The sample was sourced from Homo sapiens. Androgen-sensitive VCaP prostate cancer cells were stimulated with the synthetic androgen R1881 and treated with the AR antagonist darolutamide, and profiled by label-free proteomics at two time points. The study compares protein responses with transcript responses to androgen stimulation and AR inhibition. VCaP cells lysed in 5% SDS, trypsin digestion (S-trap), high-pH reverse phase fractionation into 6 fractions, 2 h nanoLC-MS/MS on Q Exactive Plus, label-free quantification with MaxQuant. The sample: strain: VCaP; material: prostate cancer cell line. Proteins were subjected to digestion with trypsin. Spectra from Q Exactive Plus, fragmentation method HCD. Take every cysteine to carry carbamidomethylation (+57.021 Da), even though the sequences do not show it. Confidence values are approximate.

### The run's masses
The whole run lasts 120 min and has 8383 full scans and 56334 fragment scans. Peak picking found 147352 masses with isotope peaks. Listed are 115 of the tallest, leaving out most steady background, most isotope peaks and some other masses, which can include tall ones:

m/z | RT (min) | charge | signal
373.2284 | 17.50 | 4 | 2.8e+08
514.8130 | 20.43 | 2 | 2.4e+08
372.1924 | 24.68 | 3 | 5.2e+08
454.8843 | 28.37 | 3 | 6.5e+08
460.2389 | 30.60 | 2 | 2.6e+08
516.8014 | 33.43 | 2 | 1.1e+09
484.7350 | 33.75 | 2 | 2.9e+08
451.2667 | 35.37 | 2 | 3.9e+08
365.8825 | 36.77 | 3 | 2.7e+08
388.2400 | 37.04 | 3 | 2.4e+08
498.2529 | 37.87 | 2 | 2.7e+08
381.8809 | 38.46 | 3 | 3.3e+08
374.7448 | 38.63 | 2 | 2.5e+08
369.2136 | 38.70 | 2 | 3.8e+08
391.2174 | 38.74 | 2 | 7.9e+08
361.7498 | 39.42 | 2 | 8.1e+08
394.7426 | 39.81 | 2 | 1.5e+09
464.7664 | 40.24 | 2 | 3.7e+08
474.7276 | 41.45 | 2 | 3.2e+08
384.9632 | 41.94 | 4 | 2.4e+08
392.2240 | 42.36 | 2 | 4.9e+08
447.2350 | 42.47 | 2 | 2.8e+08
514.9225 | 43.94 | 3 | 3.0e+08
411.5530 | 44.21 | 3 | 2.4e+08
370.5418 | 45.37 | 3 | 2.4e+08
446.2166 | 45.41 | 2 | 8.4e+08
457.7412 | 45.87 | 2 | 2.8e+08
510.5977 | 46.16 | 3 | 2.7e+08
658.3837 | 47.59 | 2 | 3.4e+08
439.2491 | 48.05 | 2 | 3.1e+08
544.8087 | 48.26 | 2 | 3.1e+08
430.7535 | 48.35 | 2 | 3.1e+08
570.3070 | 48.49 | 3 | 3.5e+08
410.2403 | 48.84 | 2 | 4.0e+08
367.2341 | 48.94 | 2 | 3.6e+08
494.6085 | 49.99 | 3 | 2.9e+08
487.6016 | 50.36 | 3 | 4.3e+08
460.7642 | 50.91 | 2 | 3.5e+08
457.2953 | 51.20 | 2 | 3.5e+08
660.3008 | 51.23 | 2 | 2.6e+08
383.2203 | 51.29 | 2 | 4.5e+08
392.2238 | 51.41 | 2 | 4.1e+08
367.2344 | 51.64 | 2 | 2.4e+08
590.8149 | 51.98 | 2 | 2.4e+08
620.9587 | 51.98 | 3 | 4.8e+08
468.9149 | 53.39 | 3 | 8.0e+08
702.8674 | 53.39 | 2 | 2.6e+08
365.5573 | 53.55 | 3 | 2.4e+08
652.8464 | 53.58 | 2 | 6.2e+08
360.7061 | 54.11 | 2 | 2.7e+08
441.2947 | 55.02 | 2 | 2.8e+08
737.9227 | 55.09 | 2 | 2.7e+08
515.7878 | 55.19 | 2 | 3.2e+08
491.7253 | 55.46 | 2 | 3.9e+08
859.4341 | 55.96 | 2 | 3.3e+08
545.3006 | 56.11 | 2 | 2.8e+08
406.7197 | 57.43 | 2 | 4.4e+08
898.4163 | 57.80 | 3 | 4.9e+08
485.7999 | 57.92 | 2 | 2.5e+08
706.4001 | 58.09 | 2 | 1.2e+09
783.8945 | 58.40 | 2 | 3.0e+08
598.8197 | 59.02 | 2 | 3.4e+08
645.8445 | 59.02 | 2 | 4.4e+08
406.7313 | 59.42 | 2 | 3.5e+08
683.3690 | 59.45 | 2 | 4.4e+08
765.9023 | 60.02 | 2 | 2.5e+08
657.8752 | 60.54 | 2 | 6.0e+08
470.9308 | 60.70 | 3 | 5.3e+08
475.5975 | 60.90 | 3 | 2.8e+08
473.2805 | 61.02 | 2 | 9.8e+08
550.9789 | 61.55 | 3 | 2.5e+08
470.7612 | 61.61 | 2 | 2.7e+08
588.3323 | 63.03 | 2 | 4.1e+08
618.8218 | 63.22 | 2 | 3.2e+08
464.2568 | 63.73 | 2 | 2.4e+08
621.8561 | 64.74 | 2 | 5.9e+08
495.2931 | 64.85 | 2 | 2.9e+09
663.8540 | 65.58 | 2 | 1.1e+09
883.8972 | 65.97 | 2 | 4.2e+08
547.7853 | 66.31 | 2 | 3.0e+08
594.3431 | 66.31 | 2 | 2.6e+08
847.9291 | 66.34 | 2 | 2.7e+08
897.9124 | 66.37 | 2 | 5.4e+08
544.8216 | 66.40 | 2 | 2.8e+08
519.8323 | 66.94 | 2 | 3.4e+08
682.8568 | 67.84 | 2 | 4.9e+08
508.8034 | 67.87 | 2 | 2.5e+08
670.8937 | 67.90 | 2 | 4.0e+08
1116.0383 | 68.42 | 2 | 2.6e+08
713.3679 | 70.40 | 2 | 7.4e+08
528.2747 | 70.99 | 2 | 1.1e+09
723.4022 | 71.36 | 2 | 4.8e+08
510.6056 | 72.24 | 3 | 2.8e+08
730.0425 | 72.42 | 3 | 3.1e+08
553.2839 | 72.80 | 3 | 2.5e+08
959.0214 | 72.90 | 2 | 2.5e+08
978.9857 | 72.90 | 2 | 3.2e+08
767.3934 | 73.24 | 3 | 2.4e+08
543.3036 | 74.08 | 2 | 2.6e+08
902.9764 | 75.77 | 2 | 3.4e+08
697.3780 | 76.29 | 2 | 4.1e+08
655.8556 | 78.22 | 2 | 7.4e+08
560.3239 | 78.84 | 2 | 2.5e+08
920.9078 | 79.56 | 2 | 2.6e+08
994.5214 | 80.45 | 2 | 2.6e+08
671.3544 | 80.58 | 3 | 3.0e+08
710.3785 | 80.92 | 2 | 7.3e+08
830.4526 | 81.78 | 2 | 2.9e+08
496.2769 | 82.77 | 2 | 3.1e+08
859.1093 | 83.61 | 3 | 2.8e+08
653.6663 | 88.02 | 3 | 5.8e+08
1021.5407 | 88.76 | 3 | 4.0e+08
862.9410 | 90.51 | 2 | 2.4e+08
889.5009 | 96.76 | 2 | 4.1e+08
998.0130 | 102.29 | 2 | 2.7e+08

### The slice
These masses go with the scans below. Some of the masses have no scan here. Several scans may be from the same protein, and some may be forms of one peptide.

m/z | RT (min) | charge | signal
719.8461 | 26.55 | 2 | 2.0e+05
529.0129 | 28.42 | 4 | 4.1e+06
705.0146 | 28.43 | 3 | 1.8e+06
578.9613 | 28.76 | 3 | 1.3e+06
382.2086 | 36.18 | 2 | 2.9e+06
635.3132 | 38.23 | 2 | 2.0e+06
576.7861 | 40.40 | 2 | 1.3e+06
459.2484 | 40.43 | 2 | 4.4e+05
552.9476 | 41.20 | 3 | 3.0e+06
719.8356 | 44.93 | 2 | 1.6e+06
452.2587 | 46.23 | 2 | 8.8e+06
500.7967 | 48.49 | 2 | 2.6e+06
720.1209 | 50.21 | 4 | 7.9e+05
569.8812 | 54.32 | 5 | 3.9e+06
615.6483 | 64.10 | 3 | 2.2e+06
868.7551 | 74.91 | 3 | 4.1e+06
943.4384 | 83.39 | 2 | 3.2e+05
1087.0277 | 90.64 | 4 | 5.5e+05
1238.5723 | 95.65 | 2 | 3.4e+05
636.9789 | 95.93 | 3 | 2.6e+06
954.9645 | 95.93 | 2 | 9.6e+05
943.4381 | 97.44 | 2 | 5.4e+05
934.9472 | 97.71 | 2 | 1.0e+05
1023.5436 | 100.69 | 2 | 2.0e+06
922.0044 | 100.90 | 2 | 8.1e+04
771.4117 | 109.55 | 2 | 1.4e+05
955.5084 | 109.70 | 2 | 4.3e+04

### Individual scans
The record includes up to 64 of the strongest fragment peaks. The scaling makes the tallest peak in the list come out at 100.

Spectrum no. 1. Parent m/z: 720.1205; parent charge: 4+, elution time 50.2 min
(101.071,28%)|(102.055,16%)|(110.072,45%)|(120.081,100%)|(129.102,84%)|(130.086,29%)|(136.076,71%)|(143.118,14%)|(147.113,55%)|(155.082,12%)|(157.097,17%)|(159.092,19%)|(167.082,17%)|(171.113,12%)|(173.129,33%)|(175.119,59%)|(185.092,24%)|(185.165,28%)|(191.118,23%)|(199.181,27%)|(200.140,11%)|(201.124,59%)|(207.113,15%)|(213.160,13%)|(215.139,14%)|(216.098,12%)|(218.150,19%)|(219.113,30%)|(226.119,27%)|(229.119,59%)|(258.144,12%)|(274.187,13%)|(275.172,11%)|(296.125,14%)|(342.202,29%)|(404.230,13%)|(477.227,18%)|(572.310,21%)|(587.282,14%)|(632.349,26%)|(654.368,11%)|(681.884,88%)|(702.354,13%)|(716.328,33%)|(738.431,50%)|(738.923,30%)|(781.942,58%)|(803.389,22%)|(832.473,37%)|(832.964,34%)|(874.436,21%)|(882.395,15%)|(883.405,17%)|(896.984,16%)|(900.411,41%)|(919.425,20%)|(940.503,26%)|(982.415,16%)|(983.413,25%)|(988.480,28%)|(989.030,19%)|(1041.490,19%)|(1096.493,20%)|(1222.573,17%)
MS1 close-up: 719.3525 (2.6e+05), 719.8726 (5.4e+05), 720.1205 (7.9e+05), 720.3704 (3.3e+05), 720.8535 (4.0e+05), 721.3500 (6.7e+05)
Potential peptides:
1. LPQTM(+15.99)EPSPSETSLVERPQVGSVVHR isolated at M+1 [strong]
Protein: Phosphatidylinositol-3,5-bisphosphate 3-phosphatase MTMR3 (MTMR3, Q13615)
Marked peaks:
m/z 101.071: Imm-Q
m/z 102.055: Imm-E
m/z 110.072: Imm-H
m/z 175.119: y1
m/z 342.202: int LVE
m/z 587.282: b5
m/z 632.349: y11^2
m/z 654.368: y6
m/z 681.884: y12^2
m/z 716.328: b6
m/z 738.431: y13^2
m/z 781.942: y14^2
m/z 832.473: y15^2
m/z 882.395: b8-H2O
m/z 883.405: b8-H2O M+1
m/z 896.984: y16^2
m/z 900.411: b8
m/z 940.503: y17^2
m/z 989.030: y18^2

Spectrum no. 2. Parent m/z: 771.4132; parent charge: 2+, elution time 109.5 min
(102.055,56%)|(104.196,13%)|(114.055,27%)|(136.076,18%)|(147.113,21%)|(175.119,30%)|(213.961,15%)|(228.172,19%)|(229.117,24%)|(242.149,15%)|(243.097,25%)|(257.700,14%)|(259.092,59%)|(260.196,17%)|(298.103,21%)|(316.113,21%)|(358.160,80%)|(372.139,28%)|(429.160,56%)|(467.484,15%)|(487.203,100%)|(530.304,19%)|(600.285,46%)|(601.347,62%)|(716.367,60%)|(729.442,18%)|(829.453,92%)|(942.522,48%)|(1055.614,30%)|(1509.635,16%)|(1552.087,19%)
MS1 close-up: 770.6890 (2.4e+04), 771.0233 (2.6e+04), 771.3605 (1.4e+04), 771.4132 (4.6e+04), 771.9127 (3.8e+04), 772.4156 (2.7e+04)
Potential peptides:
1. (+27.99)-SLEELLLDANQLR [strong]
Protein: Protein scribble homolog (SCRIB, Q14160) (or a close relative)
Marked peaks:
m/z 102.055: Imm-E
m/z 175.119: y1
m/z 229.117: b2
m/z 242.149: int QL
m/z 259.092: int EE
m/z 358.160: b3
m/z 487.203: b4
m/z 530.304: y4
m/z 600.285: b5
m/z 601.347: y5
m/z 716.367: y6
m/z 829.453: y7
m/z 1055.614: y9

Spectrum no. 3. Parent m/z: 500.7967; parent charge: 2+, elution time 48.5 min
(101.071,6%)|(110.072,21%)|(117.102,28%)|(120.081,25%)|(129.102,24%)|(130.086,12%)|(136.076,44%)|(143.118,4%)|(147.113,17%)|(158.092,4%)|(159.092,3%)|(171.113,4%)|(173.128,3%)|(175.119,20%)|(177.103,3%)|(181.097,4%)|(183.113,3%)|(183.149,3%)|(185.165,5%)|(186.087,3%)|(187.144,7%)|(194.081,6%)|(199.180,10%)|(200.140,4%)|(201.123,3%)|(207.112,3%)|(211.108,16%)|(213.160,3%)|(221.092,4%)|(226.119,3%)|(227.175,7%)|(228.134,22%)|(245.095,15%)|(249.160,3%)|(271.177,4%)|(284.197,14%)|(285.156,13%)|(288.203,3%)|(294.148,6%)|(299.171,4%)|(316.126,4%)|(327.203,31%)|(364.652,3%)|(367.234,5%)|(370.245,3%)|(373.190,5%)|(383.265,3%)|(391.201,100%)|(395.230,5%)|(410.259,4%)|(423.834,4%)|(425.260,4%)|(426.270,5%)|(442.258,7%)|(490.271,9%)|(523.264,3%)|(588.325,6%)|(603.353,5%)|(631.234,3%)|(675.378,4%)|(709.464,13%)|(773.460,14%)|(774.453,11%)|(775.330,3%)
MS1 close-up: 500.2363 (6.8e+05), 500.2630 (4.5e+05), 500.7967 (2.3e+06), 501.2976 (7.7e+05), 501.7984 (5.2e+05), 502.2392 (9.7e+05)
Potential peptides:
1. VQGLLVPM(+15.99)K [very strong]
Protein: Nuclear pore complex protein Nup214 (NUP214, P35658)
Marked peaks:
m/z 101.071: Imm-Q
m/z 129.102: y1-H2O
m/z 130.086: y1-NH3
m/z 147.113: y1
m/z 200.140: a2
m/z 211.108: b2-NH3
m/z 228.134: b2
m/z 284.197: int GLL
m/z 285.156: b3
m/z 294.148: y2
m/z 299.171: int QGL
m/z 327.203: y3-CH4SO
m/z 373.190: y3-H2O
m/z 383.265: int GLLV
m/z 391.201: y3
m/z 426.270: y4-CH4SO
m/z 490.271: y4
m/z 603.353: y5
m/z 709.464: y7-CH4SO
m/z 773.460: y7

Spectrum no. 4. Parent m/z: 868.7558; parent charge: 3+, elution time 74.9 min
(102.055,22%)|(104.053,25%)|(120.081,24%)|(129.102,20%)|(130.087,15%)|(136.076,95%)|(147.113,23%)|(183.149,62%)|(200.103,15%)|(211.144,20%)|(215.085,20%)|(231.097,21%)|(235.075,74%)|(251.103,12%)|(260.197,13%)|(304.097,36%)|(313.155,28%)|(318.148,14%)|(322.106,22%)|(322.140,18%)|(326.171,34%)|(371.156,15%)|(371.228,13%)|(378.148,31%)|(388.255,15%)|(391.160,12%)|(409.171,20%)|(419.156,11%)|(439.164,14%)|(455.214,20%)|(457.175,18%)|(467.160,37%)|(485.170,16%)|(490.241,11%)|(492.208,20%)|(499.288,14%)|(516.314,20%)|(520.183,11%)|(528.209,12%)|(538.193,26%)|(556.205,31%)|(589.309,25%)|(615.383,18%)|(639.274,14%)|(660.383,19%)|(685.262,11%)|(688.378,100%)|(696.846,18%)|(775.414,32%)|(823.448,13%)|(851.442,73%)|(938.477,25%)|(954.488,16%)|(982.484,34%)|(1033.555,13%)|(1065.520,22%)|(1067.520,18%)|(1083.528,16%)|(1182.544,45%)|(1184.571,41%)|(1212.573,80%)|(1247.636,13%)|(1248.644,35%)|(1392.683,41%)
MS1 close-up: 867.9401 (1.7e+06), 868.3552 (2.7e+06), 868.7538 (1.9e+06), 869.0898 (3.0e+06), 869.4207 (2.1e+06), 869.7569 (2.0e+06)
Potential peptides:
1. RGFEVVYMTEPIDEYCVQQLK [very strong]
Protein: Heat shock protein HSP 90-beta (HSP90AB1, P08238)
Marked peaks:
m/z 102.055: Imm-E
m/z 104.053: Imm-M
m/z 120.081: Imm-F
m/z 129.102: y1-H2O
m/z 130.087: y1-NH3
m/z 136.076: Imm-Y
m/z 147.113: y1
m/z 183.149: int PI-CO
m/z 211.144: int PI
m/z 231.097: int TE
m/z 260.197: y2
m/z 326.171: int PID
m/z 371.228: y3-NH3
m/z 388.255: y3
m/z 455.214: int EPID
m/z 490.241: b4
m/z 499.288: y4-NH3
m/z 516.314: y4
m/z 589.309: b5
m/z 615.383: y5
m/z 660.383: a6
m/z 688.378: b6
m/z 696.846: y11^2
m/z 775.414: y6
m/z 823.448: a7
m/z 851.442: b7
m/z 938.477: y7
m/z 954.488: a8
m/z 982.484: b8
m/z 1065.520: b9-H2O
m/z 1067.520: y8
m/z 1083.528: b9
m/z 1182.544: y9
m/z 1184.571: a10
m/z 1212.573: b10
m/z 1392.683: y11

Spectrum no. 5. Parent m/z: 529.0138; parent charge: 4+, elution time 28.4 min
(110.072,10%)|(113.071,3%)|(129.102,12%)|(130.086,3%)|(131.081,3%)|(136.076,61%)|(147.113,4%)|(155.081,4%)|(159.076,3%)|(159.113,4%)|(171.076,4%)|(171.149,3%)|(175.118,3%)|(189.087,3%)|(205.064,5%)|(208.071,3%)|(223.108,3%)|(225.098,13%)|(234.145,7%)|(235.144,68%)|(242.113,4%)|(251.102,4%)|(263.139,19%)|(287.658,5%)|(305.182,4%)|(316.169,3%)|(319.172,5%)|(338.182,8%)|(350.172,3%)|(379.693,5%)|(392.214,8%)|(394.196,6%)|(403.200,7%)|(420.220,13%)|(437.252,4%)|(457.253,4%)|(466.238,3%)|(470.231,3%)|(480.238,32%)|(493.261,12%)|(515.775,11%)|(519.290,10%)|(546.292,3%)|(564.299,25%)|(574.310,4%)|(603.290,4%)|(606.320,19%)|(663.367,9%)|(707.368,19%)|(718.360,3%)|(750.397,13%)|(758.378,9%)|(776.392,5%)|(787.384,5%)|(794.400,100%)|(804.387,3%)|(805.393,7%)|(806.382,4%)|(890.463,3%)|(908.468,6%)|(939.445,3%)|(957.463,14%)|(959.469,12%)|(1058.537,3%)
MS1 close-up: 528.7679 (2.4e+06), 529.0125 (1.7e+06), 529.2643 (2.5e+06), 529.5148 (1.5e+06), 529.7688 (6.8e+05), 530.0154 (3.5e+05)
Potential peptides:
1. SHLVHGSSPGVM(+15.99)GTSVATSASK [very strong]
Protein: Nuclear pore complex protein Nup214 (NUP214, P35658)
Marked peaks:
m/z 110.072: Imm-H
m/z 129.102: y1-H2O
m/z 130.086: y1-NH3
m/z 147.113: y1
m/z 225.098: b2
m/z 234.145: y2
m/z 242.113: int SPG
m/z 287.658: b5^2
m/z 305.182: y3
m/z 316.169: b6^2
m/z 338.182: b3
m/z 392.214: y4
m/z 394.196: b8-H2O^2
m/z 403.200: b8^2
m/z 437.252: b4
m/z 480.238: b10^2
m/z 493.261: y5
m/z 546.292: y6-H2O
m/z 564.299: y6
m/z 574.310: b5
m/z 603.290: b12^2
m/z 663.367: y7
m/z 718.360: b7
m/z 750.397: y8
m/z 787.384: b8-H2O
m/z 805.393: b8
m/z 890.463: y10-H2O
m/z 908.468: y10
m/z 959.469: b10
m/z 1058.537: b11

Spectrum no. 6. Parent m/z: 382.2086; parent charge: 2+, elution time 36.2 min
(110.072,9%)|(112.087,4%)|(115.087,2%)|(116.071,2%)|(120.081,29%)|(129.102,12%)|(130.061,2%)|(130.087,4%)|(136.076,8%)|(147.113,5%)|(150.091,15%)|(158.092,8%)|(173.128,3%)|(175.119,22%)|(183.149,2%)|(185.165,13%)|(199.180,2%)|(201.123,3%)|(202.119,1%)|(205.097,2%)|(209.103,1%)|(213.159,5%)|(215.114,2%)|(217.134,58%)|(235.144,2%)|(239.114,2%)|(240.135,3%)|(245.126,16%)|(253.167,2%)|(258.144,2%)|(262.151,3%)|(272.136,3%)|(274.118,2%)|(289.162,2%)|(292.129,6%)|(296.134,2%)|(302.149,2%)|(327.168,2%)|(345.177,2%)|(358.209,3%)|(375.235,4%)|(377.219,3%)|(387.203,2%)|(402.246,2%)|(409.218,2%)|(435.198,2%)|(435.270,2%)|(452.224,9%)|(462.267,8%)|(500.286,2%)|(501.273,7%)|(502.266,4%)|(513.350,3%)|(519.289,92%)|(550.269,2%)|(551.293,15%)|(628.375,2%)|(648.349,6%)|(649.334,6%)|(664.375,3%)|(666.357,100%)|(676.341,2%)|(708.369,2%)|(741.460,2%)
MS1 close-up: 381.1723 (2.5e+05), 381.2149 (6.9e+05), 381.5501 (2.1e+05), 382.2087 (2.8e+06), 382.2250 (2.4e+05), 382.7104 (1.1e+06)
Potential peptides:
1. PFGSISR [very strong]
Protein: Eukaryotic translation initiation factor 3 subunit G (EIF3G, O75821)
Marked peaks:
m/z 112.087: Imm-R-NH3
m/z 120.081: Imm-F
m/z 158.092: y1-NH3
m/z 173.128: int SI-CO
m/z 175.119: y1
m/z 201.123: int SI
m/z 205.097: int FG
m/z 217.134: a2
m/z 240.135: int GSI-H2O
m/z 245.126: b2
m/z 258.144: int GSI
m/z 262.151: y2
m/z 274.118: int FGS-H2O
m/z 292.129: int FGS
m/z 302.149: b3
m/z 345.177: int GSIS
m/z 358.209: y3-NH3
m/z 375.235: y3
m/z 462.267: y4
m/z 501.273: y5-H2O
m/z 502.266: b5
m/z 519.289: y5
m/z 648.349: y6-H2O
m/z 649.334: y6-NH3
m/z 666.357: y6

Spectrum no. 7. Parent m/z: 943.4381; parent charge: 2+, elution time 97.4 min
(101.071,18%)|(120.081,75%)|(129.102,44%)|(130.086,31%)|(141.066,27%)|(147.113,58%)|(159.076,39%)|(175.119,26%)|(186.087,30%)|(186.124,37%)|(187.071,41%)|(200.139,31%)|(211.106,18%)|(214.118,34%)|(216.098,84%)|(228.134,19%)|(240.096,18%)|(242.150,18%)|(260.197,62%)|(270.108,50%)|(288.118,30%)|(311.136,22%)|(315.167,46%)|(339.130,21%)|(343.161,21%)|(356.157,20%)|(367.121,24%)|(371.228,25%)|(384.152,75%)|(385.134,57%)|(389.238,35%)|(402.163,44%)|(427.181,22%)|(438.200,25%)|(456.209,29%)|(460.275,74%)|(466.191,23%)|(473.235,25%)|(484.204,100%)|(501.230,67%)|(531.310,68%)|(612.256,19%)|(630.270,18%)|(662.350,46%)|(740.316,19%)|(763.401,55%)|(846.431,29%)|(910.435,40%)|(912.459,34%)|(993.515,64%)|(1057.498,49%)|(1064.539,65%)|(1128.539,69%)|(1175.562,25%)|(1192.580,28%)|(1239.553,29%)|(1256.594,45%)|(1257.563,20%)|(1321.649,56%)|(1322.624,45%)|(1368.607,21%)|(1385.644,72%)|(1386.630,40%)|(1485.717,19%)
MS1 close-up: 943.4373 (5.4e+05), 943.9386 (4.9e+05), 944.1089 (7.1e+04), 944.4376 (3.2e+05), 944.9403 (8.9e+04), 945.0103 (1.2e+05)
Potential peptides:
1. N(+0.98)ATNVEQAFM(+15.99)TMAAEIK [very strong]
Protein: Ras-related protein Rab-1B (RAB1B, Q9H0U4) (or a close relative)
Marked peaks:
m/z 101.071: Imm-Q
m/z 120.081: Imm-F
m/z 129.102: y1-H2O
m/z 130.086: y1-NH3
m/z 147.113: y1
m/z 159.076: a2
m/z 186.124: int NV-CO
m/z 187.071: b2
m/z 214.118: int NV
m/z 216.098: int TN
m/z 260.197: y2
m/z 270.108: b3-H2O
m/z 288.118: b3
m/z 315.167: int TNV
m/z 343.161: int NVE
m/z 371.228: y3-H2O
m/z 384.152: b4-H2O
m/z 385.134: b4-NH3
m/z 389.238: y3
m/z 402.163: b4
m/z 460.275: y4
m/z 473.235: a5
m/z 484.204: b5-NH3
m/z 501.230: b5
m/z 531.310: y5
m/z 612.256: b6-H2O
m/z 630.270: b6
m/z 662.350: y6
m/z 740.316: b7-H2O
m/z 763.401: y7
m/z 846.431: y8-CH4SO
m/z 910.435: y8
m/z 1057.498: y9
m/z 1064.539: y10-CH4SO
m/z 1128.539: y10
m/z 1256.594: y11
m/z 1321.649: y12-CH4SO
m/z 1368.607: y12-NH3
m/z 1385.644: y12

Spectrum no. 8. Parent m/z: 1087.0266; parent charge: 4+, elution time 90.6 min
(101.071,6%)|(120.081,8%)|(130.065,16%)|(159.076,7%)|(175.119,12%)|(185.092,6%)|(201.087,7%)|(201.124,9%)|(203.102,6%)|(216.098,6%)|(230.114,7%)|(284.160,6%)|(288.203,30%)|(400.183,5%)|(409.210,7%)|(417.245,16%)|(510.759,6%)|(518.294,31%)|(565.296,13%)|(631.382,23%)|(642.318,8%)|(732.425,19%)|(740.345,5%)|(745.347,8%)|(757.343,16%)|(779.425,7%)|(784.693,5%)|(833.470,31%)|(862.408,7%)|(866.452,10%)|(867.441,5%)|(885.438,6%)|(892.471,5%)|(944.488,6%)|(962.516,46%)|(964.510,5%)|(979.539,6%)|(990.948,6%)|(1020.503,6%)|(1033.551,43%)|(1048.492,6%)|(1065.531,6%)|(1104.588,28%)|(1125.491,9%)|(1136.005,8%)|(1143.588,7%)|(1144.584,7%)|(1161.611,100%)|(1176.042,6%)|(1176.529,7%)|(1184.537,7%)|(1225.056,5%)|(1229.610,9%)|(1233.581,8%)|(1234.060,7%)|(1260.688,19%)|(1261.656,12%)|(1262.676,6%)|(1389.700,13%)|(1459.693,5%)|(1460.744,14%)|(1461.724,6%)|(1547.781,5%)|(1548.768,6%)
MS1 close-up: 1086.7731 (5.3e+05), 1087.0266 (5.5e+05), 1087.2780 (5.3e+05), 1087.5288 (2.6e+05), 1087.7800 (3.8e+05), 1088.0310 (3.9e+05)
Potential peptides:
1. NREELDKYW(+31.99)SQQIEESTTVVTTQSAEVGAAETTLTELR [moderate]
Protein: Keratin, type I cytoskeletal 18 (KRT18, P05783) (or a close relative), if the peptide is right
Marked peaks:
m/z 101.071: Imm-Q
m/z 159.076: int SA
m/z 175.119: y1
m/z 185.092: int TT-H2O
m/z 201.087: int AE
m/z 201.124: int TV
m/z 203.102: int TT
m/z 216.098: int SQ
m/z 230.114: int TQ
m/z 288.203: y2
m/z 417.245: y3
m/z 518.294: y4
m/z 631.382: y5
m/z 642.318: b5
m/z 732.425: y6
m/z 757.343: b6
m/z 833.470: y7
m/z 867.441: b7-H2O
m/z 885.438: b7
m/z 944.488: y8-H2O
m/z 962.516: y8
m/z 990.948: b15^2
m/z 1020.503: a8
m/z 1033.551: y9
m/z 1048.492: b8
m/z 1104.588: y10
m/z 1143.588: y11-H2O
m/z 1144.584: y11-NH3
m/z 1161.611: y11
m/z 1176.042: b19-H2O^2
m/z 1176.529: b19-NH3^2
m/z 1260.688: y12
m/z 1389.700: y13
m/z 1460.744: y14
m/z 1547.781: y15

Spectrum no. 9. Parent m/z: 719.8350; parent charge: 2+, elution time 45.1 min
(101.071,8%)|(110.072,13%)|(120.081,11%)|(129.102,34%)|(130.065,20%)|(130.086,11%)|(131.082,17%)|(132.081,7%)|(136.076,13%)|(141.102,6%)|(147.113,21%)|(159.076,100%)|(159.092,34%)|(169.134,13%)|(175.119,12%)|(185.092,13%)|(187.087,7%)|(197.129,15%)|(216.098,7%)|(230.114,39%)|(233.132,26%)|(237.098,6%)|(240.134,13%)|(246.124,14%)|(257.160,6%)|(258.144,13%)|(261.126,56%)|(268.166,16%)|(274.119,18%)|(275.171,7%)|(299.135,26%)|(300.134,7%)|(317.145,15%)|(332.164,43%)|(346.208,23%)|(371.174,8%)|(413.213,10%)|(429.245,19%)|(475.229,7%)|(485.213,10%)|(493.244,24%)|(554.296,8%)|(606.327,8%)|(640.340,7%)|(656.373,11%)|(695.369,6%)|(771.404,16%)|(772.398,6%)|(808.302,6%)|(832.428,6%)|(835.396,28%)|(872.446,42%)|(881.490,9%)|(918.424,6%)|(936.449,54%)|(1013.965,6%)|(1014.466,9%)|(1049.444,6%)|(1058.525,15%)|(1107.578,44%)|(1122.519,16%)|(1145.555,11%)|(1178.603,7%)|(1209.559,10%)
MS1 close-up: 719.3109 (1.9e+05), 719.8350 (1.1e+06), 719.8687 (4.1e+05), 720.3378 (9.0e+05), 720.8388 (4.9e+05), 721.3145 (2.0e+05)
Potential peptides:
1. TGASWTDNIM(+15.99)AQK [very strong]
Protein: Arpin (ARPIN, Q7Z6K5)
Marked peaks:
m/z 101.071: Imm-Q
m/z 129.102: y1-H2O
m/z 130.086: y1-NH3
m/z 131.082: a2
m/z 147.113: y1
m/z 159.076: b2
m/z 159.092: Imm-W
m/z 216.098: int GAS
m/z 230.114: b3
m/z 233.132: int IM(+15.99)-CO
m/z 246.124: int SW-CO
m/z 257.160: y2-H2O
m/z 258.144: y2-NH3
m/z 261.126: int IM(+15.99)
m/z 274.119: int SW
m/z 275.171: y2
m/z 299.135: b4-H2O
m/z 317.145: b4
m/z 332.164: int IM(+15.99)A
m/z 346.208: y3
m/z 429.245: y4-CH4SO
m/z 475.229: y4-H2O
m/z 485.213: b5-H2O
m/z 493.244: y4
m/z 606.327: y5
m/z 656.373: y6-CH4SO
m/z 771.404: y7-CH4SO
m/z 835.396: y7
m/z 872.446: y8-CH4SO
m/z 936.449: y8
m/z 1058.525: y9-CH4SO
m/z 1122.519: y9
m/z 1145.555: y10-CH4SO
m/z 1209.559: y10

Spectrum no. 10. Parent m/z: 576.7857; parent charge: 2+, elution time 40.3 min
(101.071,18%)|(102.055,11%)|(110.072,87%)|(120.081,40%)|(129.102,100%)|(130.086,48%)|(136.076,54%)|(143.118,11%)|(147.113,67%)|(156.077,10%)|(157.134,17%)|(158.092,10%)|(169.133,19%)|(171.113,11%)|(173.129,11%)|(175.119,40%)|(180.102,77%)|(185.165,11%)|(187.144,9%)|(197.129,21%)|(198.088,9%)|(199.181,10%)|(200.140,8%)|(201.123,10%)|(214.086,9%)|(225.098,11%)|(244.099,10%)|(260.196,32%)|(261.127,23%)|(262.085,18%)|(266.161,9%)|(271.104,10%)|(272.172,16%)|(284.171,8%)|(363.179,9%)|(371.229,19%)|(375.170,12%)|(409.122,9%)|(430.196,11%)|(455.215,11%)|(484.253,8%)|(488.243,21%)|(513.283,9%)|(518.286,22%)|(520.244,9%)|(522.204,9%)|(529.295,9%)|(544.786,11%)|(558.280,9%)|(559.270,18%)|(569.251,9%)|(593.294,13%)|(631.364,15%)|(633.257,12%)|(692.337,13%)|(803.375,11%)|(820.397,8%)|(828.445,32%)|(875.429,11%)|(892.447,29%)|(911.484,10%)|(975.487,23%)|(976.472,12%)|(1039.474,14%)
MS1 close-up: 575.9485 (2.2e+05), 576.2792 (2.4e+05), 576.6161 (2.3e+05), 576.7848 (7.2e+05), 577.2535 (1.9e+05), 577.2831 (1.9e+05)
Potential peptides:
1. IM(+15.99)NM(+15.99)IEEIK [very strong]
Protein: BAR/IMD domain-containing adapter protein 2-like 1 (BAIAP2L1, Q9UHR4)
Marked peaks:
m/z 102.055: Imm-E
m/z 129.102: y1-H2O
m/z 130.086: y1-NH3
m/z 147.113: y1
m/z 197.129: b2-CH4SO
m/z 260.196: y2
m/z 261.127: b2
m/z 371.229: y3-H2O
m/z 375.170: b3
m/z 409.122: int M(+15.99)NM(+15.99)
m/z 488.243: y8-CH4SO^2
m/z 518.286: y4
m/z 520.244: y8^2
m/z 522.204: b4
m/z 544.786: parent-CH4SO^2
m/z 631.364: y5
m/z 828.445: y7-CH4SO
m/z 875.429: y7-NH3
m/z 892.447: y7
m/z 975.487: y8-CH4SO
m/z 1039.474: y8

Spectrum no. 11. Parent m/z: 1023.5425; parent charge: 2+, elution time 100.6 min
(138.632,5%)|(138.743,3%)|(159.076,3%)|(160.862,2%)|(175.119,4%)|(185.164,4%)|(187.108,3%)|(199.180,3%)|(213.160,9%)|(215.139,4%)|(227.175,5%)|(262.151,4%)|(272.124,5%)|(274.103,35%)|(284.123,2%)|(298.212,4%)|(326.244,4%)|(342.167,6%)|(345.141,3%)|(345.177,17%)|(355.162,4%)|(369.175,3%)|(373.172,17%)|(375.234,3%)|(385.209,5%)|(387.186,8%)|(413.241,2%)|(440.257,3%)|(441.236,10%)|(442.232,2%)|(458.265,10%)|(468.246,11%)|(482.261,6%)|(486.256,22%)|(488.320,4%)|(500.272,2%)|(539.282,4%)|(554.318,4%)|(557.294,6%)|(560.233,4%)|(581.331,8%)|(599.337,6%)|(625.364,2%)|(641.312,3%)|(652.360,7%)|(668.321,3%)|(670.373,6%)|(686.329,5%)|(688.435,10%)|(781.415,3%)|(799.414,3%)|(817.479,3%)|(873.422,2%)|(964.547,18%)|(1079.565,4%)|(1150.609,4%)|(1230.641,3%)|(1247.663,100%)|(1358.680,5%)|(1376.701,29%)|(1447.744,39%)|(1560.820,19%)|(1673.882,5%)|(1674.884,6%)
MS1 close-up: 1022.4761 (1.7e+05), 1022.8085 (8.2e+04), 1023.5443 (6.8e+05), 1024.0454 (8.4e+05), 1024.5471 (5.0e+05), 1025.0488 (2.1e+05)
Potential peptides:
1. TGDVLLAEPADFESLLLSR [very strong]
Protein: Probable ATP-dependent RNA helicase DDX20 (DDX20, Q9UHI6)
Marked peaks:
m/z 159.076: b2
m/z 175.119: y1
m/z 185.164: int VL-CO
m/z 199.180: int LL-CO
m/z 213.160: int VL
m/z 227.175: int LL
m/z 262.151: y2
m/z 272.124: int GDV
m/z 274.103: b3
m/z 284.123: int PAD
m/z 298.212: int LLA
m/z 326.244: int VLL
m/z 345.177: a4
m/z 355.162: b4-H2O
m/z 369.175: int AEPA
m/z 373.172: b4
m/z 375.234: y3
m/z 385.209: int GDVL
m/z 468.246: b5-H2O
m/z 486.256: b5
m/z 488.320: y4
m/z 560.233: int PADFE
m/z 581.331: b6-H2O
m/z 599.337: b6
m/z 652.360: b7-H2O
m/z 670.373: b7
m/z 688.435: y6
m/z 781.415: b8-H2O
m/z 799.414: b8
m/z 817.479: y7
m/z 964.547: y8
m/z 1079.565: y9
m/z 1150.609: y10
m/z 1230.641: y11-NH3
m/z 1247.663: y11
m/z 1358.680: y12-H2O
m/z 1376.701: y12
m/z 1447.744: y13
m/z 1560.820: y14

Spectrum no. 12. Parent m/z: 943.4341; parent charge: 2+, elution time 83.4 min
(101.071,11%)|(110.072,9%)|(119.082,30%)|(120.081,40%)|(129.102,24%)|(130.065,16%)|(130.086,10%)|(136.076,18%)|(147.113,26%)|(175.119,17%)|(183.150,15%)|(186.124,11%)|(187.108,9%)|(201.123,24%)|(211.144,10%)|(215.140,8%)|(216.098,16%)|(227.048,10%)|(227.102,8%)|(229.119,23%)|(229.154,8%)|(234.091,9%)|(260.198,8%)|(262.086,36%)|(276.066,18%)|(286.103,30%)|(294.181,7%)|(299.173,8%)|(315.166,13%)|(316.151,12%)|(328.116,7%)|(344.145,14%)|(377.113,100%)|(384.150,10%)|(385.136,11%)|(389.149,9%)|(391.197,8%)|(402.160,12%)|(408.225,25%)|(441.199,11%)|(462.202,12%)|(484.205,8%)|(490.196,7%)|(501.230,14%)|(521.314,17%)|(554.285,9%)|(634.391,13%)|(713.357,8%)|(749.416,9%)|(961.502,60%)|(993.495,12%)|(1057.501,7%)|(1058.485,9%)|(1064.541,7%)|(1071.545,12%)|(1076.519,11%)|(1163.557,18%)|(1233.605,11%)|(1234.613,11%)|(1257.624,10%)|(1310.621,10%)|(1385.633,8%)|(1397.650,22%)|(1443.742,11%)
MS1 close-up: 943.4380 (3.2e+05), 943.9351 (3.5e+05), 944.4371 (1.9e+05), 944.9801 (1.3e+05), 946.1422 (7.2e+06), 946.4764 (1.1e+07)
Potential peptides:
1. NATN(+0.98)VEQAFMTM(+15.99)AAEIK [very weak]
2. N(+0.98)ATNVEQAFM(+15.99)TMAAEIK [very weak]
3. N(+0.98)ATNVEQAFMTM(+15.99)AAEIK [very weak]
Protein: Ras-related protein Rab-1B (RAB1B, Q9H0U4) (or a close relative), if the peptide is right
Marked peaks, taking the likeliest candidate:
m/z 101.071: Imm-Q
m/z 120.081: Imm-F
m/z 129.102: y1-H2O
m/z 130.086: y1-NH3
m/z 147.113: y1
m/z 260.198: y2
m/z 384.150: b4-H2O
m/z 385.136: b4-NH3
m/z 402.160: b4
m/z 484.205: b5-NH3
m/z 501.230: b5
m/z 1057.501: y9
m/z 1064.541: y10-CH4SO
m/z 1385.633: y12

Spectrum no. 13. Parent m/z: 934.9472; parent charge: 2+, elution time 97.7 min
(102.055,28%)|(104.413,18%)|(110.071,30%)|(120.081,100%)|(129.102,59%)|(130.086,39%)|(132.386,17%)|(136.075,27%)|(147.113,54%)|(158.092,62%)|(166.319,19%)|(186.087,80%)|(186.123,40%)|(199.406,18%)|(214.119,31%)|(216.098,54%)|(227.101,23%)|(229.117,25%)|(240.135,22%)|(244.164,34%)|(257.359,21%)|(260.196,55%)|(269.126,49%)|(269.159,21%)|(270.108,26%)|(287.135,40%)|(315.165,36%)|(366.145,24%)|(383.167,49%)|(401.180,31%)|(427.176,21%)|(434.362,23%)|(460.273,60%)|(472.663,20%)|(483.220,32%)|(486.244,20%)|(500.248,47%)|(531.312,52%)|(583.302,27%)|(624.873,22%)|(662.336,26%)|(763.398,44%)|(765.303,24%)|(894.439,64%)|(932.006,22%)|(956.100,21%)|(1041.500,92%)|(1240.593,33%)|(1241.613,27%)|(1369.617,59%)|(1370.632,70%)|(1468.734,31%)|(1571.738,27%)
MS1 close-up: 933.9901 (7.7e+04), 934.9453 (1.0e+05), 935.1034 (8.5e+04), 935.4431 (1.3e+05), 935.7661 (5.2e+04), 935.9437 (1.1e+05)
Against scan 7, the neutral mass is about 16.98 Da lighter. Recurring here: scan 7's y1, y2, y4, y5 and y7.
Potential peptides:
1. NATNVEQAFMTMAAEIK [very strong]
Protein: Ras-related protein Rab-1B (RAB1B, Q9H0U4) (or a close relative)
Marked peaks:
m/z 102.055: Imm-E
m/z 120.081: Imm-F
m/z 129.102: y1-H2O
m/z 130.086: y1-NH3
m/z 147.113: y1
m/z 158.092: a2
m/z 186.087: b2
m/z 186.123: int NV-CO
m/z 214.119: int NV
m/z 216.098: int TN
m/z 229.117: int VE
m/z 260.196: y2
m/z 269.126: b3-H2O
m/z 270.108: b3-NH3
m/z 287.135: b3
m/z 315.165: int TNV
m/z 383.167: b4-H2O
m/z 401.180: b4
m/z 460.273: y4
m/z 483.220: b5-NH3
m/z 500.248: b5
m/z 531.312: y5
m/z 763.398: y7
m/z 894.439: y8
m/z 1041.500: y9
m/z 1240.593: y11
m/z 1468.734: y13

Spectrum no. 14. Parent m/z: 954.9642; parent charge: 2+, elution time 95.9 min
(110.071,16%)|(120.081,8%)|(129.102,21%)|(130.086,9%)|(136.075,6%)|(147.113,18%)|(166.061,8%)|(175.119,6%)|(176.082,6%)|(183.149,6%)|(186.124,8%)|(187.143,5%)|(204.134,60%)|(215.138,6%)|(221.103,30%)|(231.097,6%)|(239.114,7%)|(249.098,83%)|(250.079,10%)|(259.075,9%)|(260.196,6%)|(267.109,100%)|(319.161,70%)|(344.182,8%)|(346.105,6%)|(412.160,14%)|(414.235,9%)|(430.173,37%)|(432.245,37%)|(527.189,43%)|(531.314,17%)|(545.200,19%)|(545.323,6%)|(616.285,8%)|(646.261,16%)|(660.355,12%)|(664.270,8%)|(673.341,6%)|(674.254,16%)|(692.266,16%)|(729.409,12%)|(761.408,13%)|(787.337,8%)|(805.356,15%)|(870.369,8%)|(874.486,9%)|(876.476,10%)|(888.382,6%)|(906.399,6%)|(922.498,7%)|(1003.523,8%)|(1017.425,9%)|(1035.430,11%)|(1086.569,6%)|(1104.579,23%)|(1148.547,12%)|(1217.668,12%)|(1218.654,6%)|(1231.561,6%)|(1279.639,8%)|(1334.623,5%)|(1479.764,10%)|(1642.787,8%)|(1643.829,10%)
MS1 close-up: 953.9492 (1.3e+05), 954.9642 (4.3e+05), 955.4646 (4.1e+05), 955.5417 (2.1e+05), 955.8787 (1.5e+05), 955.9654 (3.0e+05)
Potential peptides:
1. EHYDFLTELTEVLN(+0.98)GK [very strong]
Protein: Metalloreductase STEAP4 (STEAP4, Q687X5)
Marked peaks:
m/z 110.071: Imm-H
m/z 120.081: Imm-F
m/z 129.102: y1-H2O
m/z 130.086: y1-NH3
m/z 136.075: Imm-Y
m/z 147.113: y1
m/z 186.124: y2-H2O
m/z 187.143: int LT-CO
m/z 204.134: y2
m/z 215.138: int LT
m/z 231.097: int TE
m/z 239.114: a2
m/z 249.098: b2-H2O
m/z 267.109: b2
m/z 319.161: y3
m/z 344.182: int LTE
m/z 412.160: b3-H2O
m/z 414.235: y4-H2O
m/z 430.173: b3
m/z 432.245: y4
m/z 527.189: b4-H2O
m/z 531.314: y5
m/z 545.200: b4
m/z 616.285: b10-H2O^2
m/z 660.355: y6
m/z 664.270: a5
m/z 674.254: b5-H2O
m/z 692.266: b5
m/z 761.408: y7
m/z 787.337: b6-H2O
m/z 805.356: b6
m/z 874.486: y8
m/z 888.382: b7-H2O
m/z 906.399: b7
m/z 1003.523: y9
m/z 1017.425: b8-H2O
m/z 1035.430: b8
m/z 1086.569: y10-H2O
m/z 1104.579: y10
m/z 1217.668: y11
m/z 1231.561: b10-H2O
m/z 1479.764: y13

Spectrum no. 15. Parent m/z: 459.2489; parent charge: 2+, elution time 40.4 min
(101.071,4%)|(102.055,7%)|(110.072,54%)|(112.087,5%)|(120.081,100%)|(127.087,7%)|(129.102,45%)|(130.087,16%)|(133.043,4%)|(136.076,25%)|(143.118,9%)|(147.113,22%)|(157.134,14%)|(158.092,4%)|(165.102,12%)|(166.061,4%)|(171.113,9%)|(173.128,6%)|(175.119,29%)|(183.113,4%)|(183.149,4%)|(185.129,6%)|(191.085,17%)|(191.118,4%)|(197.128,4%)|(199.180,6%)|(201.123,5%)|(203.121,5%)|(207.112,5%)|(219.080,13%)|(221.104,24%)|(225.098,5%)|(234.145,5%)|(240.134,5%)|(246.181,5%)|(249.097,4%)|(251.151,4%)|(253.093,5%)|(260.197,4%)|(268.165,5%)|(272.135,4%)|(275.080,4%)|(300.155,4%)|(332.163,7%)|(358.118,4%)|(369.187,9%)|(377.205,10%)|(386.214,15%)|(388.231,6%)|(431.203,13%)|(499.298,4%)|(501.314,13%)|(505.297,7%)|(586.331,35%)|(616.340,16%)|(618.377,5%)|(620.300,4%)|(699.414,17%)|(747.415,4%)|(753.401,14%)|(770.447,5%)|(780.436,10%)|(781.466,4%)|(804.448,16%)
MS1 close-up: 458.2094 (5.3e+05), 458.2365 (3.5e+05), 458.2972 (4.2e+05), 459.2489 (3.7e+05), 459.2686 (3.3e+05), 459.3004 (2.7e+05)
Potential peptides:
1. M(+15.99)AISIPNR [very strong]
Protein: Metalloreductase STEAP4 (STEAP4, Q687X5)
Marked peaks:
m/z 112.087: Imm-R-NH3
m/z 158.092: y1-NH3
m/z 175.119: y1
m/z 191.085: a2
m/z 219.080: b2
m/z 268.165: b3-CH4SO
m/z 272.135: y2-NH3
m/z 332.163: b3
m/z 369.187: y3-NH3
m/z 386.214: y3
m/z 499.298: y4
m/z 586.331: y5
m/z 699.414: y6
m/z 770.447: y7
Probably co-isolated: FCNTVHDIVNR/3 at m/z 458.89, with y3 388.231, y4 501.314, y5 616.340, y6 753.401

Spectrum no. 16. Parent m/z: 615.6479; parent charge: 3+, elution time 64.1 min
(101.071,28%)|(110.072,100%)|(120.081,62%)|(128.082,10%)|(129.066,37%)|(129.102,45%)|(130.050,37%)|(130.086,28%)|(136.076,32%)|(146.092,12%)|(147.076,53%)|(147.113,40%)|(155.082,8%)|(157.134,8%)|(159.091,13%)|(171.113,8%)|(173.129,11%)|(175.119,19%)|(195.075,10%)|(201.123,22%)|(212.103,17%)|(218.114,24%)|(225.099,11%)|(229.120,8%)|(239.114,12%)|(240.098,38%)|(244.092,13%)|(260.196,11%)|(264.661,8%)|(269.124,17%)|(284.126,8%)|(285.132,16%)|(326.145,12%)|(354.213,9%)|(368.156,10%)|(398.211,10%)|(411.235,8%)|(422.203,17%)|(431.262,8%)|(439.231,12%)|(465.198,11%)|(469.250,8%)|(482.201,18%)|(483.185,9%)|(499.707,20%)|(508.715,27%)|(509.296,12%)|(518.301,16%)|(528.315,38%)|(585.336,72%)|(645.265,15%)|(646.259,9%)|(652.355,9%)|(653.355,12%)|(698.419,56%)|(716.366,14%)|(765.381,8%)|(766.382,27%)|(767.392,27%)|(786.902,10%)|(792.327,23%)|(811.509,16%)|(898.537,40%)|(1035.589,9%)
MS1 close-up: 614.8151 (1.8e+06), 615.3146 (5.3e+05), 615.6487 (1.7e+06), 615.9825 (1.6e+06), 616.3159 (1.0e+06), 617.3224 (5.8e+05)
Potential peptides:
1. QQQDYFHSILGPGNIK [very strong]
Protein: Ubiquitin carboxyl-terminal hydrolase 8 (USP8, P40818)
Marked peaks:
m/z 101.071: a1
m/z 110.072: Imm-H
m/z 120.081: Imm-F
m/z 129.102: y1-H2O
m/z 130.086: y1-NH3
m/z 136.076: Imm-Y
m/z 147.113: y1
m/z 155.082: int GP
m/z 171.113: int LG
m/z 173.129: int SI-CO
m/z 201.123: int SI
m/z 212.103: int GPG
m/z 225.099: int HS
m/z 239.114: b2-H2O
m/z 240.098: b2-NH3
m/z 244.092: int QD
m/z 260.196: y2
m/z 264.661: y5^2
m/z 269.124: int PGN
m/z 285.132: int FH
m/z 326.145: int GPGN
m/z 368.156: b3-NH3
m/z 431.262: y4
m/z 465.198: b7-H2O^2
m/z 482.201: b4-H2O
m/z 483.185: b4-NH3
m/z 508.715: b8-H2O^2
m/z 509.296: y10-H2O^2
m/z 518.301: y10^2
m/z 528.315: y5
m/z 585.336: y6
m/z 645.265: b5-H2O
m/z 698.419: y7
m/z 792.327: b6-H2O
m/z 811.509: y8
m/z 898.537: y9
m/z 1035.589: y10

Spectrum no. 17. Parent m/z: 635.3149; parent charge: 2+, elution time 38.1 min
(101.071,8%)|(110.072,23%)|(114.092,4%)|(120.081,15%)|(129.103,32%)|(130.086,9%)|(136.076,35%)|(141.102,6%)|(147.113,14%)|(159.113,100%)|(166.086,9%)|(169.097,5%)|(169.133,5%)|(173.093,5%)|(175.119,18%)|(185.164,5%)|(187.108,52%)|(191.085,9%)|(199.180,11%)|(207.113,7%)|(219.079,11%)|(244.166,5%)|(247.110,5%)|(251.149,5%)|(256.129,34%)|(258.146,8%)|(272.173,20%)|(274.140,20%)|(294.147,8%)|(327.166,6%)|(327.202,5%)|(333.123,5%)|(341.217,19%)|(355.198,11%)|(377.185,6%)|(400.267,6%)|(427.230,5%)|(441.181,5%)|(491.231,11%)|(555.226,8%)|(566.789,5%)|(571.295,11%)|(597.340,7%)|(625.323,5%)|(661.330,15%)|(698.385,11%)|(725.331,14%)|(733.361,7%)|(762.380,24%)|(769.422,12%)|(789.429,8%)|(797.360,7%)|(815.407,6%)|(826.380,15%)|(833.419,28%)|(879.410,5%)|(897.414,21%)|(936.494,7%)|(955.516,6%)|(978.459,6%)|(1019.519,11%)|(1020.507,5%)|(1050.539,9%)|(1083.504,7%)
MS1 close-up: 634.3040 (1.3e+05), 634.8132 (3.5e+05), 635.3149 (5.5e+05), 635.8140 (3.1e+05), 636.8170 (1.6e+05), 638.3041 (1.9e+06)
Potential peptides:
1. SVSVATGLNM(+15.99)M(+15.99)K [very strong]
Protein: BAR/IMD domain-containing adapter protein 2-like 1 (BAIAP2L1, Q9UHR4)
Marked peaks:
m/z 129.103: y1-H2O
m/z 130.086: y1-NH3
m/z 147.113: y1
m/z 159.113: a2
m/z 169.097: b2-H2O
m/z 173.093: int AT
m/z 187.108: b2
m/z 256.129: b3-H2O
m/z 258.146: int SVA
m/z 274.140: b3
m/z 294.147: y2
m/z 355.198: b4-H2O
m/z 377.185: y3-CH4SO
m/z 441.181: y3
m/z 491.231: y4-CH4SO
m/z 555.226: y4
m/z 661.330: y6-CH4SO
m/z 725.331: y6
m/z 762.380: y7-CH4SO
m/z 826.380: y7
m/z 833.419: y8-CH4SO
m/z 879.410: y8-H2O
m/z 897.414: y8
m/z 1019.519: y10-CH4SO

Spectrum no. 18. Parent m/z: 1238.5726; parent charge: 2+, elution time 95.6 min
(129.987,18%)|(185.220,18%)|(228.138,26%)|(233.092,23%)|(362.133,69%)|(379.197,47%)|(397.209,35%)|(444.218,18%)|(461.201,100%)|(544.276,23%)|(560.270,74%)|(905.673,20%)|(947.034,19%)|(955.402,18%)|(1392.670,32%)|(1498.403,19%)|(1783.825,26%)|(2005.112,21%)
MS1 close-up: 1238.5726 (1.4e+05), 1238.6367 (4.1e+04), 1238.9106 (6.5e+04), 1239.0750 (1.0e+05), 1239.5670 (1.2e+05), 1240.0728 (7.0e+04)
Potential peptides:
1. (+27.99)-GFEVVYMTEPIDEYCVQQLK [weak]
Protein: Heat shock protein HSP 90-beta (HSP90AB1, P08238) (or a close relative), if the peptide is right
Marked peaks:
m/z 233.092: b2
m/z 362.133: b3
m/z 461.201: b4
m/z 560.270: b5
m/z 1392.670: y11

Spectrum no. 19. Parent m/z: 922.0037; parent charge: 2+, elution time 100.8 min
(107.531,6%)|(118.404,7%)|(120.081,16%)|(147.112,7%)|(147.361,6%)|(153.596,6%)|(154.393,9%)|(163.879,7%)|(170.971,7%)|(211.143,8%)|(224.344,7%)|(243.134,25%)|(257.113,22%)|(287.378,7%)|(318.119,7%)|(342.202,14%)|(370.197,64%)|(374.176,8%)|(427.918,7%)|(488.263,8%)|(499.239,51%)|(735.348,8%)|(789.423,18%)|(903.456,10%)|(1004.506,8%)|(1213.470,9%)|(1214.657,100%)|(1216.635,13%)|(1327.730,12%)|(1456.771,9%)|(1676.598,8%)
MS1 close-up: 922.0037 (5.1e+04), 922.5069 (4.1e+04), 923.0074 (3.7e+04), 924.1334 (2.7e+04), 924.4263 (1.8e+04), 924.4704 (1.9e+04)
Potential peptides: no confident match

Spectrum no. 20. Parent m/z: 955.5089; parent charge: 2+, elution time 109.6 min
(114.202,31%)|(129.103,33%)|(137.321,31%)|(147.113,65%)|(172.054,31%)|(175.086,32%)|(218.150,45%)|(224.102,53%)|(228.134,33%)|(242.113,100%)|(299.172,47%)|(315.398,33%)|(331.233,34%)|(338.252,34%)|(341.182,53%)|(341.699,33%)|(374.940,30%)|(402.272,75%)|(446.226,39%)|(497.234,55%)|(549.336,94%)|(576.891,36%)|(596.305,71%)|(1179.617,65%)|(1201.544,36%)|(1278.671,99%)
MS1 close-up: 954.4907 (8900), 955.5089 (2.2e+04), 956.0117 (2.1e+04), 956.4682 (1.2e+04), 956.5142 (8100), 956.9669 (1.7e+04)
Potential peptides:
1. ASTVSSVVSTAEEIFAIAK [strong]
Protein: DNA polymerase kappa (POLK, Q9UBT6)
Marked peaks:
m/z 129.103: y1-H2O
m/z 147.113: y1
m/z 218.150: y2
m/z 242.113: b3-H2O
m/z 331.233: y3
m/z 341.182: b4-H2O
m/z 402.272: y4
m/z 446.226: b5
m/z 549.336: y5
m/z 1179.617: y11
m/z 1278.671: y12

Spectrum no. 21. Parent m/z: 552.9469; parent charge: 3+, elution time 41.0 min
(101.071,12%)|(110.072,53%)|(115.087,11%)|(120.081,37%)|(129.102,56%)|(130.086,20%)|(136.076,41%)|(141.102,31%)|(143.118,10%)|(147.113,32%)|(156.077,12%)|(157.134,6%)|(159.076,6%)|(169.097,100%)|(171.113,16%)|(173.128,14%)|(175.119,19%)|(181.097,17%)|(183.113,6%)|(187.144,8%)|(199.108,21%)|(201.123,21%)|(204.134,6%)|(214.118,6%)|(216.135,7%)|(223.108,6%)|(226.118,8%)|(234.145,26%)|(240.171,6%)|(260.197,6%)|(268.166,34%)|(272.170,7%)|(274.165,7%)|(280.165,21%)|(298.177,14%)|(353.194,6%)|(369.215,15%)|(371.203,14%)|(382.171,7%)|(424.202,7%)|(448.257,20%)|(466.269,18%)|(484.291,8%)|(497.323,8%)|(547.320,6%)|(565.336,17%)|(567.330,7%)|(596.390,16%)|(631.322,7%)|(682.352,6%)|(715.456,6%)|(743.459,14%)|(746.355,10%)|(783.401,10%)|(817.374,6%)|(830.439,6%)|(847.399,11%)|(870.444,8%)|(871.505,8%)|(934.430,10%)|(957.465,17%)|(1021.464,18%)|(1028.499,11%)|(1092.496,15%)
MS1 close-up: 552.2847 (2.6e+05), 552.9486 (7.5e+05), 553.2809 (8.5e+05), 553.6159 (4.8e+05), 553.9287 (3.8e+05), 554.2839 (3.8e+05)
Potential peptides:
1. PAVPTVASSTDM(+15.99)LHSK [very strong]
Protein: Cytoskeleton-associated protein 5 (CKAP5, Q14008)
Marked peaks:
m/z 110.072: Imm-H
m/z 129.102: y1-H2O
m/z 130.086: y1-NH3
m/z 141.102: a2
m/z 143.118: int AV-CO
m/z 147.113: y1
m/z 159.076: int AS
m/z 169.097: b2
m/z 171.113: int AV
m/z 173.128: int TV-CO
m/z 181.097: int PT-H2O
m/z 183.113: int TV-H2O
m/z 199.108: int PT
m/z 201.123: int TV
m/z 216.135: y2-H2O
m/z 234.145: y2
m/z 240.171: a3
m/z 268.166: b3
m/z 280.165: int VPT-H2O
m/z 298.177: int VPT
m/z 353.194: y3-H2O
m/z 369.215: int AVPT
m/z 371.203: y3
m/z 424.202: y7^2
m/z 448.257: b5-H2O
m/z 466.269: b5
m/z 484.291: y4
m/z 547.320: b6-H2O
m/z 565.336: b6
m/z 567.330: y5-CH4SO
m/z 631.322: y5
m/z 682.352: y6-CH4SO
m/z 746.355: y6
m/z 783.401: y7-CH4SO
m/z 847.399: y7
m/z 934.430: y8
m/z 957.465: y9-CH4SO
m/z 1021.464: y9
m/z 1028.499: y10-CH4SO
m/z 1092.496: y10

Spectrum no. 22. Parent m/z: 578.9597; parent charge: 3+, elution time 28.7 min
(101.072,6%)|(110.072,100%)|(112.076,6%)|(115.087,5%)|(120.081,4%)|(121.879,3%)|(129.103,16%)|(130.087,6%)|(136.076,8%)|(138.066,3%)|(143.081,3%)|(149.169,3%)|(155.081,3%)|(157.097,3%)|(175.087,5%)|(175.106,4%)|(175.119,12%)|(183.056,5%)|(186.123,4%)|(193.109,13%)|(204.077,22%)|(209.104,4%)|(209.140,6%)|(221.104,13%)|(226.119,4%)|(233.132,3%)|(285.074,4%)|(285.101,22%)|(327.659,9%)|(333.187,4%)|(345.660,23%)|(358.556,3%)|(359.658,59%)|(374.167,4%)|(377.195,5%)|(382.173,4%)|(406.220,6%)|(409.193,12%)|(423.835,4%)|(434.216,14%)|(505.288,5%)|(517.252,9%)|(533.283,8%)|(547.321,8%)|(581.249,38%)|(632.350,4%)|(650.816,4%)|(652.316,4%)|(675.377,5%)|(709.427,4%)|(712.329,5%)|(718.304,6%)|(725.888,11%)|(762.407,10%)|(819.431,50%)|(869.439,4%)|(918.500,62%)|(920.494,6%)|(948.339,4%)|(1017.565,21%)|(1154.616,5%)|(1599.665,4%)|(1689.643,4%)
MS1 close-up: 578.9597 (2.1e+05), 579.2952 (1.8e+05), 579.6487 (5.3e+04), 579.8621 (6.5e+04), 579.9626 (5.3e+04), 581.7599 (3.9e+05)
Potential peptides:
1. HM(+15.99)PGAAHVVGSQTLASR [very strong]
Protein: Protein Shroom3 (SHROOM3, Q8TF72)
Marked peaks:
m/z 101.072: Imm-Q
m/z 110.072: Imm-H
m/z 115.087: int AA-CO
m/z 129.103: int VG-CO
m/z 143.081: int AA
m/z 155.081: int PG
m/z 157.097: int VG
m/z 175.119: y1
m/z 209.104: int AH
m/z 221.104: b2-CH4SO
m/z 226.119: int PGA
m/z 285.101: b2
m/z 333.187: y3
m/z 359.658: b7^2
m/z 374.167: int GSQT
m/z 409.193: b8^2
m/z 434.216: int PGAAH
m/z 517.252: b6-CH4SO
m/z 533.283: int PGAAHV
m/z 547.321: y5
m/z 581.249: b6
m/z 675.377: y6
m/z 718.304: b7
m/z 725.888: y15^2
m/z 762.407: y7
m/z 819.431: y8
m/z 918.500: y9
m/z 1017.565: y10
m/z 1154.616: y11

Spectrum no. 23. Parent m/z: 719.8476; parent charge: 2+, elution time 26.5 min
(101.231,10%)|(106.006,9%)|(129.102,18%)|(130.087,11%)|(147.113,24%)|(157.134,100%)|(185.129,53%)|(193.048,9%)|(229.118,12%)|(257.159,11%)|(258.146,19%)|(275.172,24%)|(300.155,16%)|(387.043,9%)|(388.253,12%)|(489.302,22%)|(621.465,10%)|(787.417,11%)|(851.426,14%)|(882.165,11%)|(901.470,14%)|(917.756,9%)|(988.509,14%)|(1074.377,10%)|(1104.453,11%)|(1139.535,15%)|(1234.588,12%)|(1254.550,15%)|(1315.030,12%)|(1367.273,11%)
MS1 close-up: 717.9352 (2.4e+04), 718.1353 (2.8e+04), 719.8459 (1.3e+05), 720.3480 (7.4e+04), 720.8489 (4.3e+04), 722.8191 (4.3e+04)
Potential peptides:
1. ALDSSNSM(+15.99)QTIQK [very strong]
Protein: Keratin, type I cytoskeletal 18 (KRT18, P05783) (or a close relative)
Marked peaks:
m/z 129.102: y1-H2O
m/z 130.087: y1-NH3
m/z 147.113: y1
m/z 157.134: a2
m/z 185.129: b2
m/z 229.118: int LD
m/z 257.159: y2-H2O
m/z 258.146: y2-NH3
m/z 275.172: y2
m/z 300.155: b3
m/z 388.253: y3
m/z 489.302: y4
m/z 851.426: y7
m/z 901.470: y8-CH4SO
m/z 988.509: y9-CH4SO
m/z 1139.535: y10
m/z 1254.550: y11

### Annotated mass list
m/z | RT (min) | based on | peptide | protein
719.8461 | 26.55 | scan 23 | ALDSSNSM(+15.99)QTIQK | KRT18 (or a close relative)
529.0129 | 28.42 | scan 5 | SHLVHGSSPGVM(+15.99)GTSVATSASK | NUP214
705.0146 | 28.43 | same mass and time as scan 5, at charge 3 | SHLVHGSSPGVM(+15.99)GTSVATSASK | NUP214
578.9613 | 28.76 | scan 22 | HM(+15.99)PGAAHVVGSQTLASR | SHROOM3
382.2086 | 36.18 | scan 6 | PFGSISR | EIF3G
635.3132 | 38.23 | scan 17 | SVSVATGLNM(+15.99)M(+15.99)K | BAIAP2L1
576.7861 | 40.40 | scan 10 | IM(+15.99)NM(+15.99)IEEIK | BAIAP2L1
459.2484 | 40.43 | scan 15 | M(+15.99)AISIPNR | STEAP4
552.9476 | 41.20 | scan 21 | PAVPTVASSTDM(+15.99)LHSK | CKAP5
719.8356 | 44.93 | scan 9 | TGASWTDNIM(+15.99)AQK | ARPIN
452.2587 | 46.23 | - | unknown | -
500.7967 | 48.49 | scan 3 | VQGLLVPM(+15.99)K | NUP214
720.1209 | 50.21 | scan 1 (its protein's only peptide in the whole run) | LPQTM(+15.99)EPSPSETSLVERPQVGSVVHR isolated at M+1 | MTMR3 (rests on one peptide)
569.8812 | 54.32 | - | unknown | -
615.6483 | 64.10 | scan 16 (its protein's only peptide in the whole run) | QQQDYFHSILGPGNIK | USP8 (rests on one peptide)
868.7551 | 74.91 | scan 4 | RGFEVVYMTEPIDEYCVQQLK | HSP90AB1
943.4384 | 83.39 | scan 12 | NATN(+0.98)VEQAFMTM(+15.99)AAEIK (only a guess) | RAB1B (or a close relative), if the peptide is right
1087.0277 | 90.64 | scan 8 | NREELDKYW(+31.99)SQQIEESTTVVTTQSAEVGAAETTLTELR (uncertain) | KRT18 (or a close relative), if the peptide is right
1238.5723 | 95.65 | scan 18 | (+27.99)-GFEVVYMTEPIDEYCVQQLK (only a guess) | HSP90AB1 (or a close relative), if the peptide is right
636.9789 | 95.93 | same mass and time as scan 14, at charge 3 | EHYDFLTELTEVLN(+0.98)GK | STEAP4
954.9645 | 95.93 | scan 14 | EHYDFLTELTEVLN(+0.98)GK | STEAP4
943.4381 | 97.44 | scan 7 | N(+0.98)ATNVEQAFM(+15.99)TMAAEIK | RAB1B (or a close relative)
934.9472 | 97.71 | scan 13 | NATNVEQAFMTMAAEIK | RAB1B (or a close relative)
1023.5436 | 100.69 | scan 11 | TGDVLLAEPADFESLLLSR | DDX20
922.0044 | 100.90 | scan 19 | unknown | -
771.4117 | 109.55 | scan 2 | (+27.99)-SLEELLLDANQLR | SCRIB (or a close relative)
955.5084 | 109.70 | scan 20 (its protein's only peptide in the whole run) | ASTVSSVVSTAEEIFAIAK | POLK (rests on one peptide)

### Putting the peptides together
- Scans 3 and 5: 2 peptides of Nuclear pore complex protein Nup214 (NUP214, P35658). These scans cover residues 84-92 and 1038-1059 of its 2090 residues.
- Scans 10 and 17: 2 peptides of BAR/IMD domain-containing adapter protein 2-like 1 (BAIAP2L1, Q9UHR4). These scans cover residues 239-247 and 329-340 of its 511 residues.
- Scans 14 and 15: 2 peptides of Metalloreductase STEAP4 (STEAP4, Q687X5). These scans cover residues 84-99 and 238-245 of its 459 residues.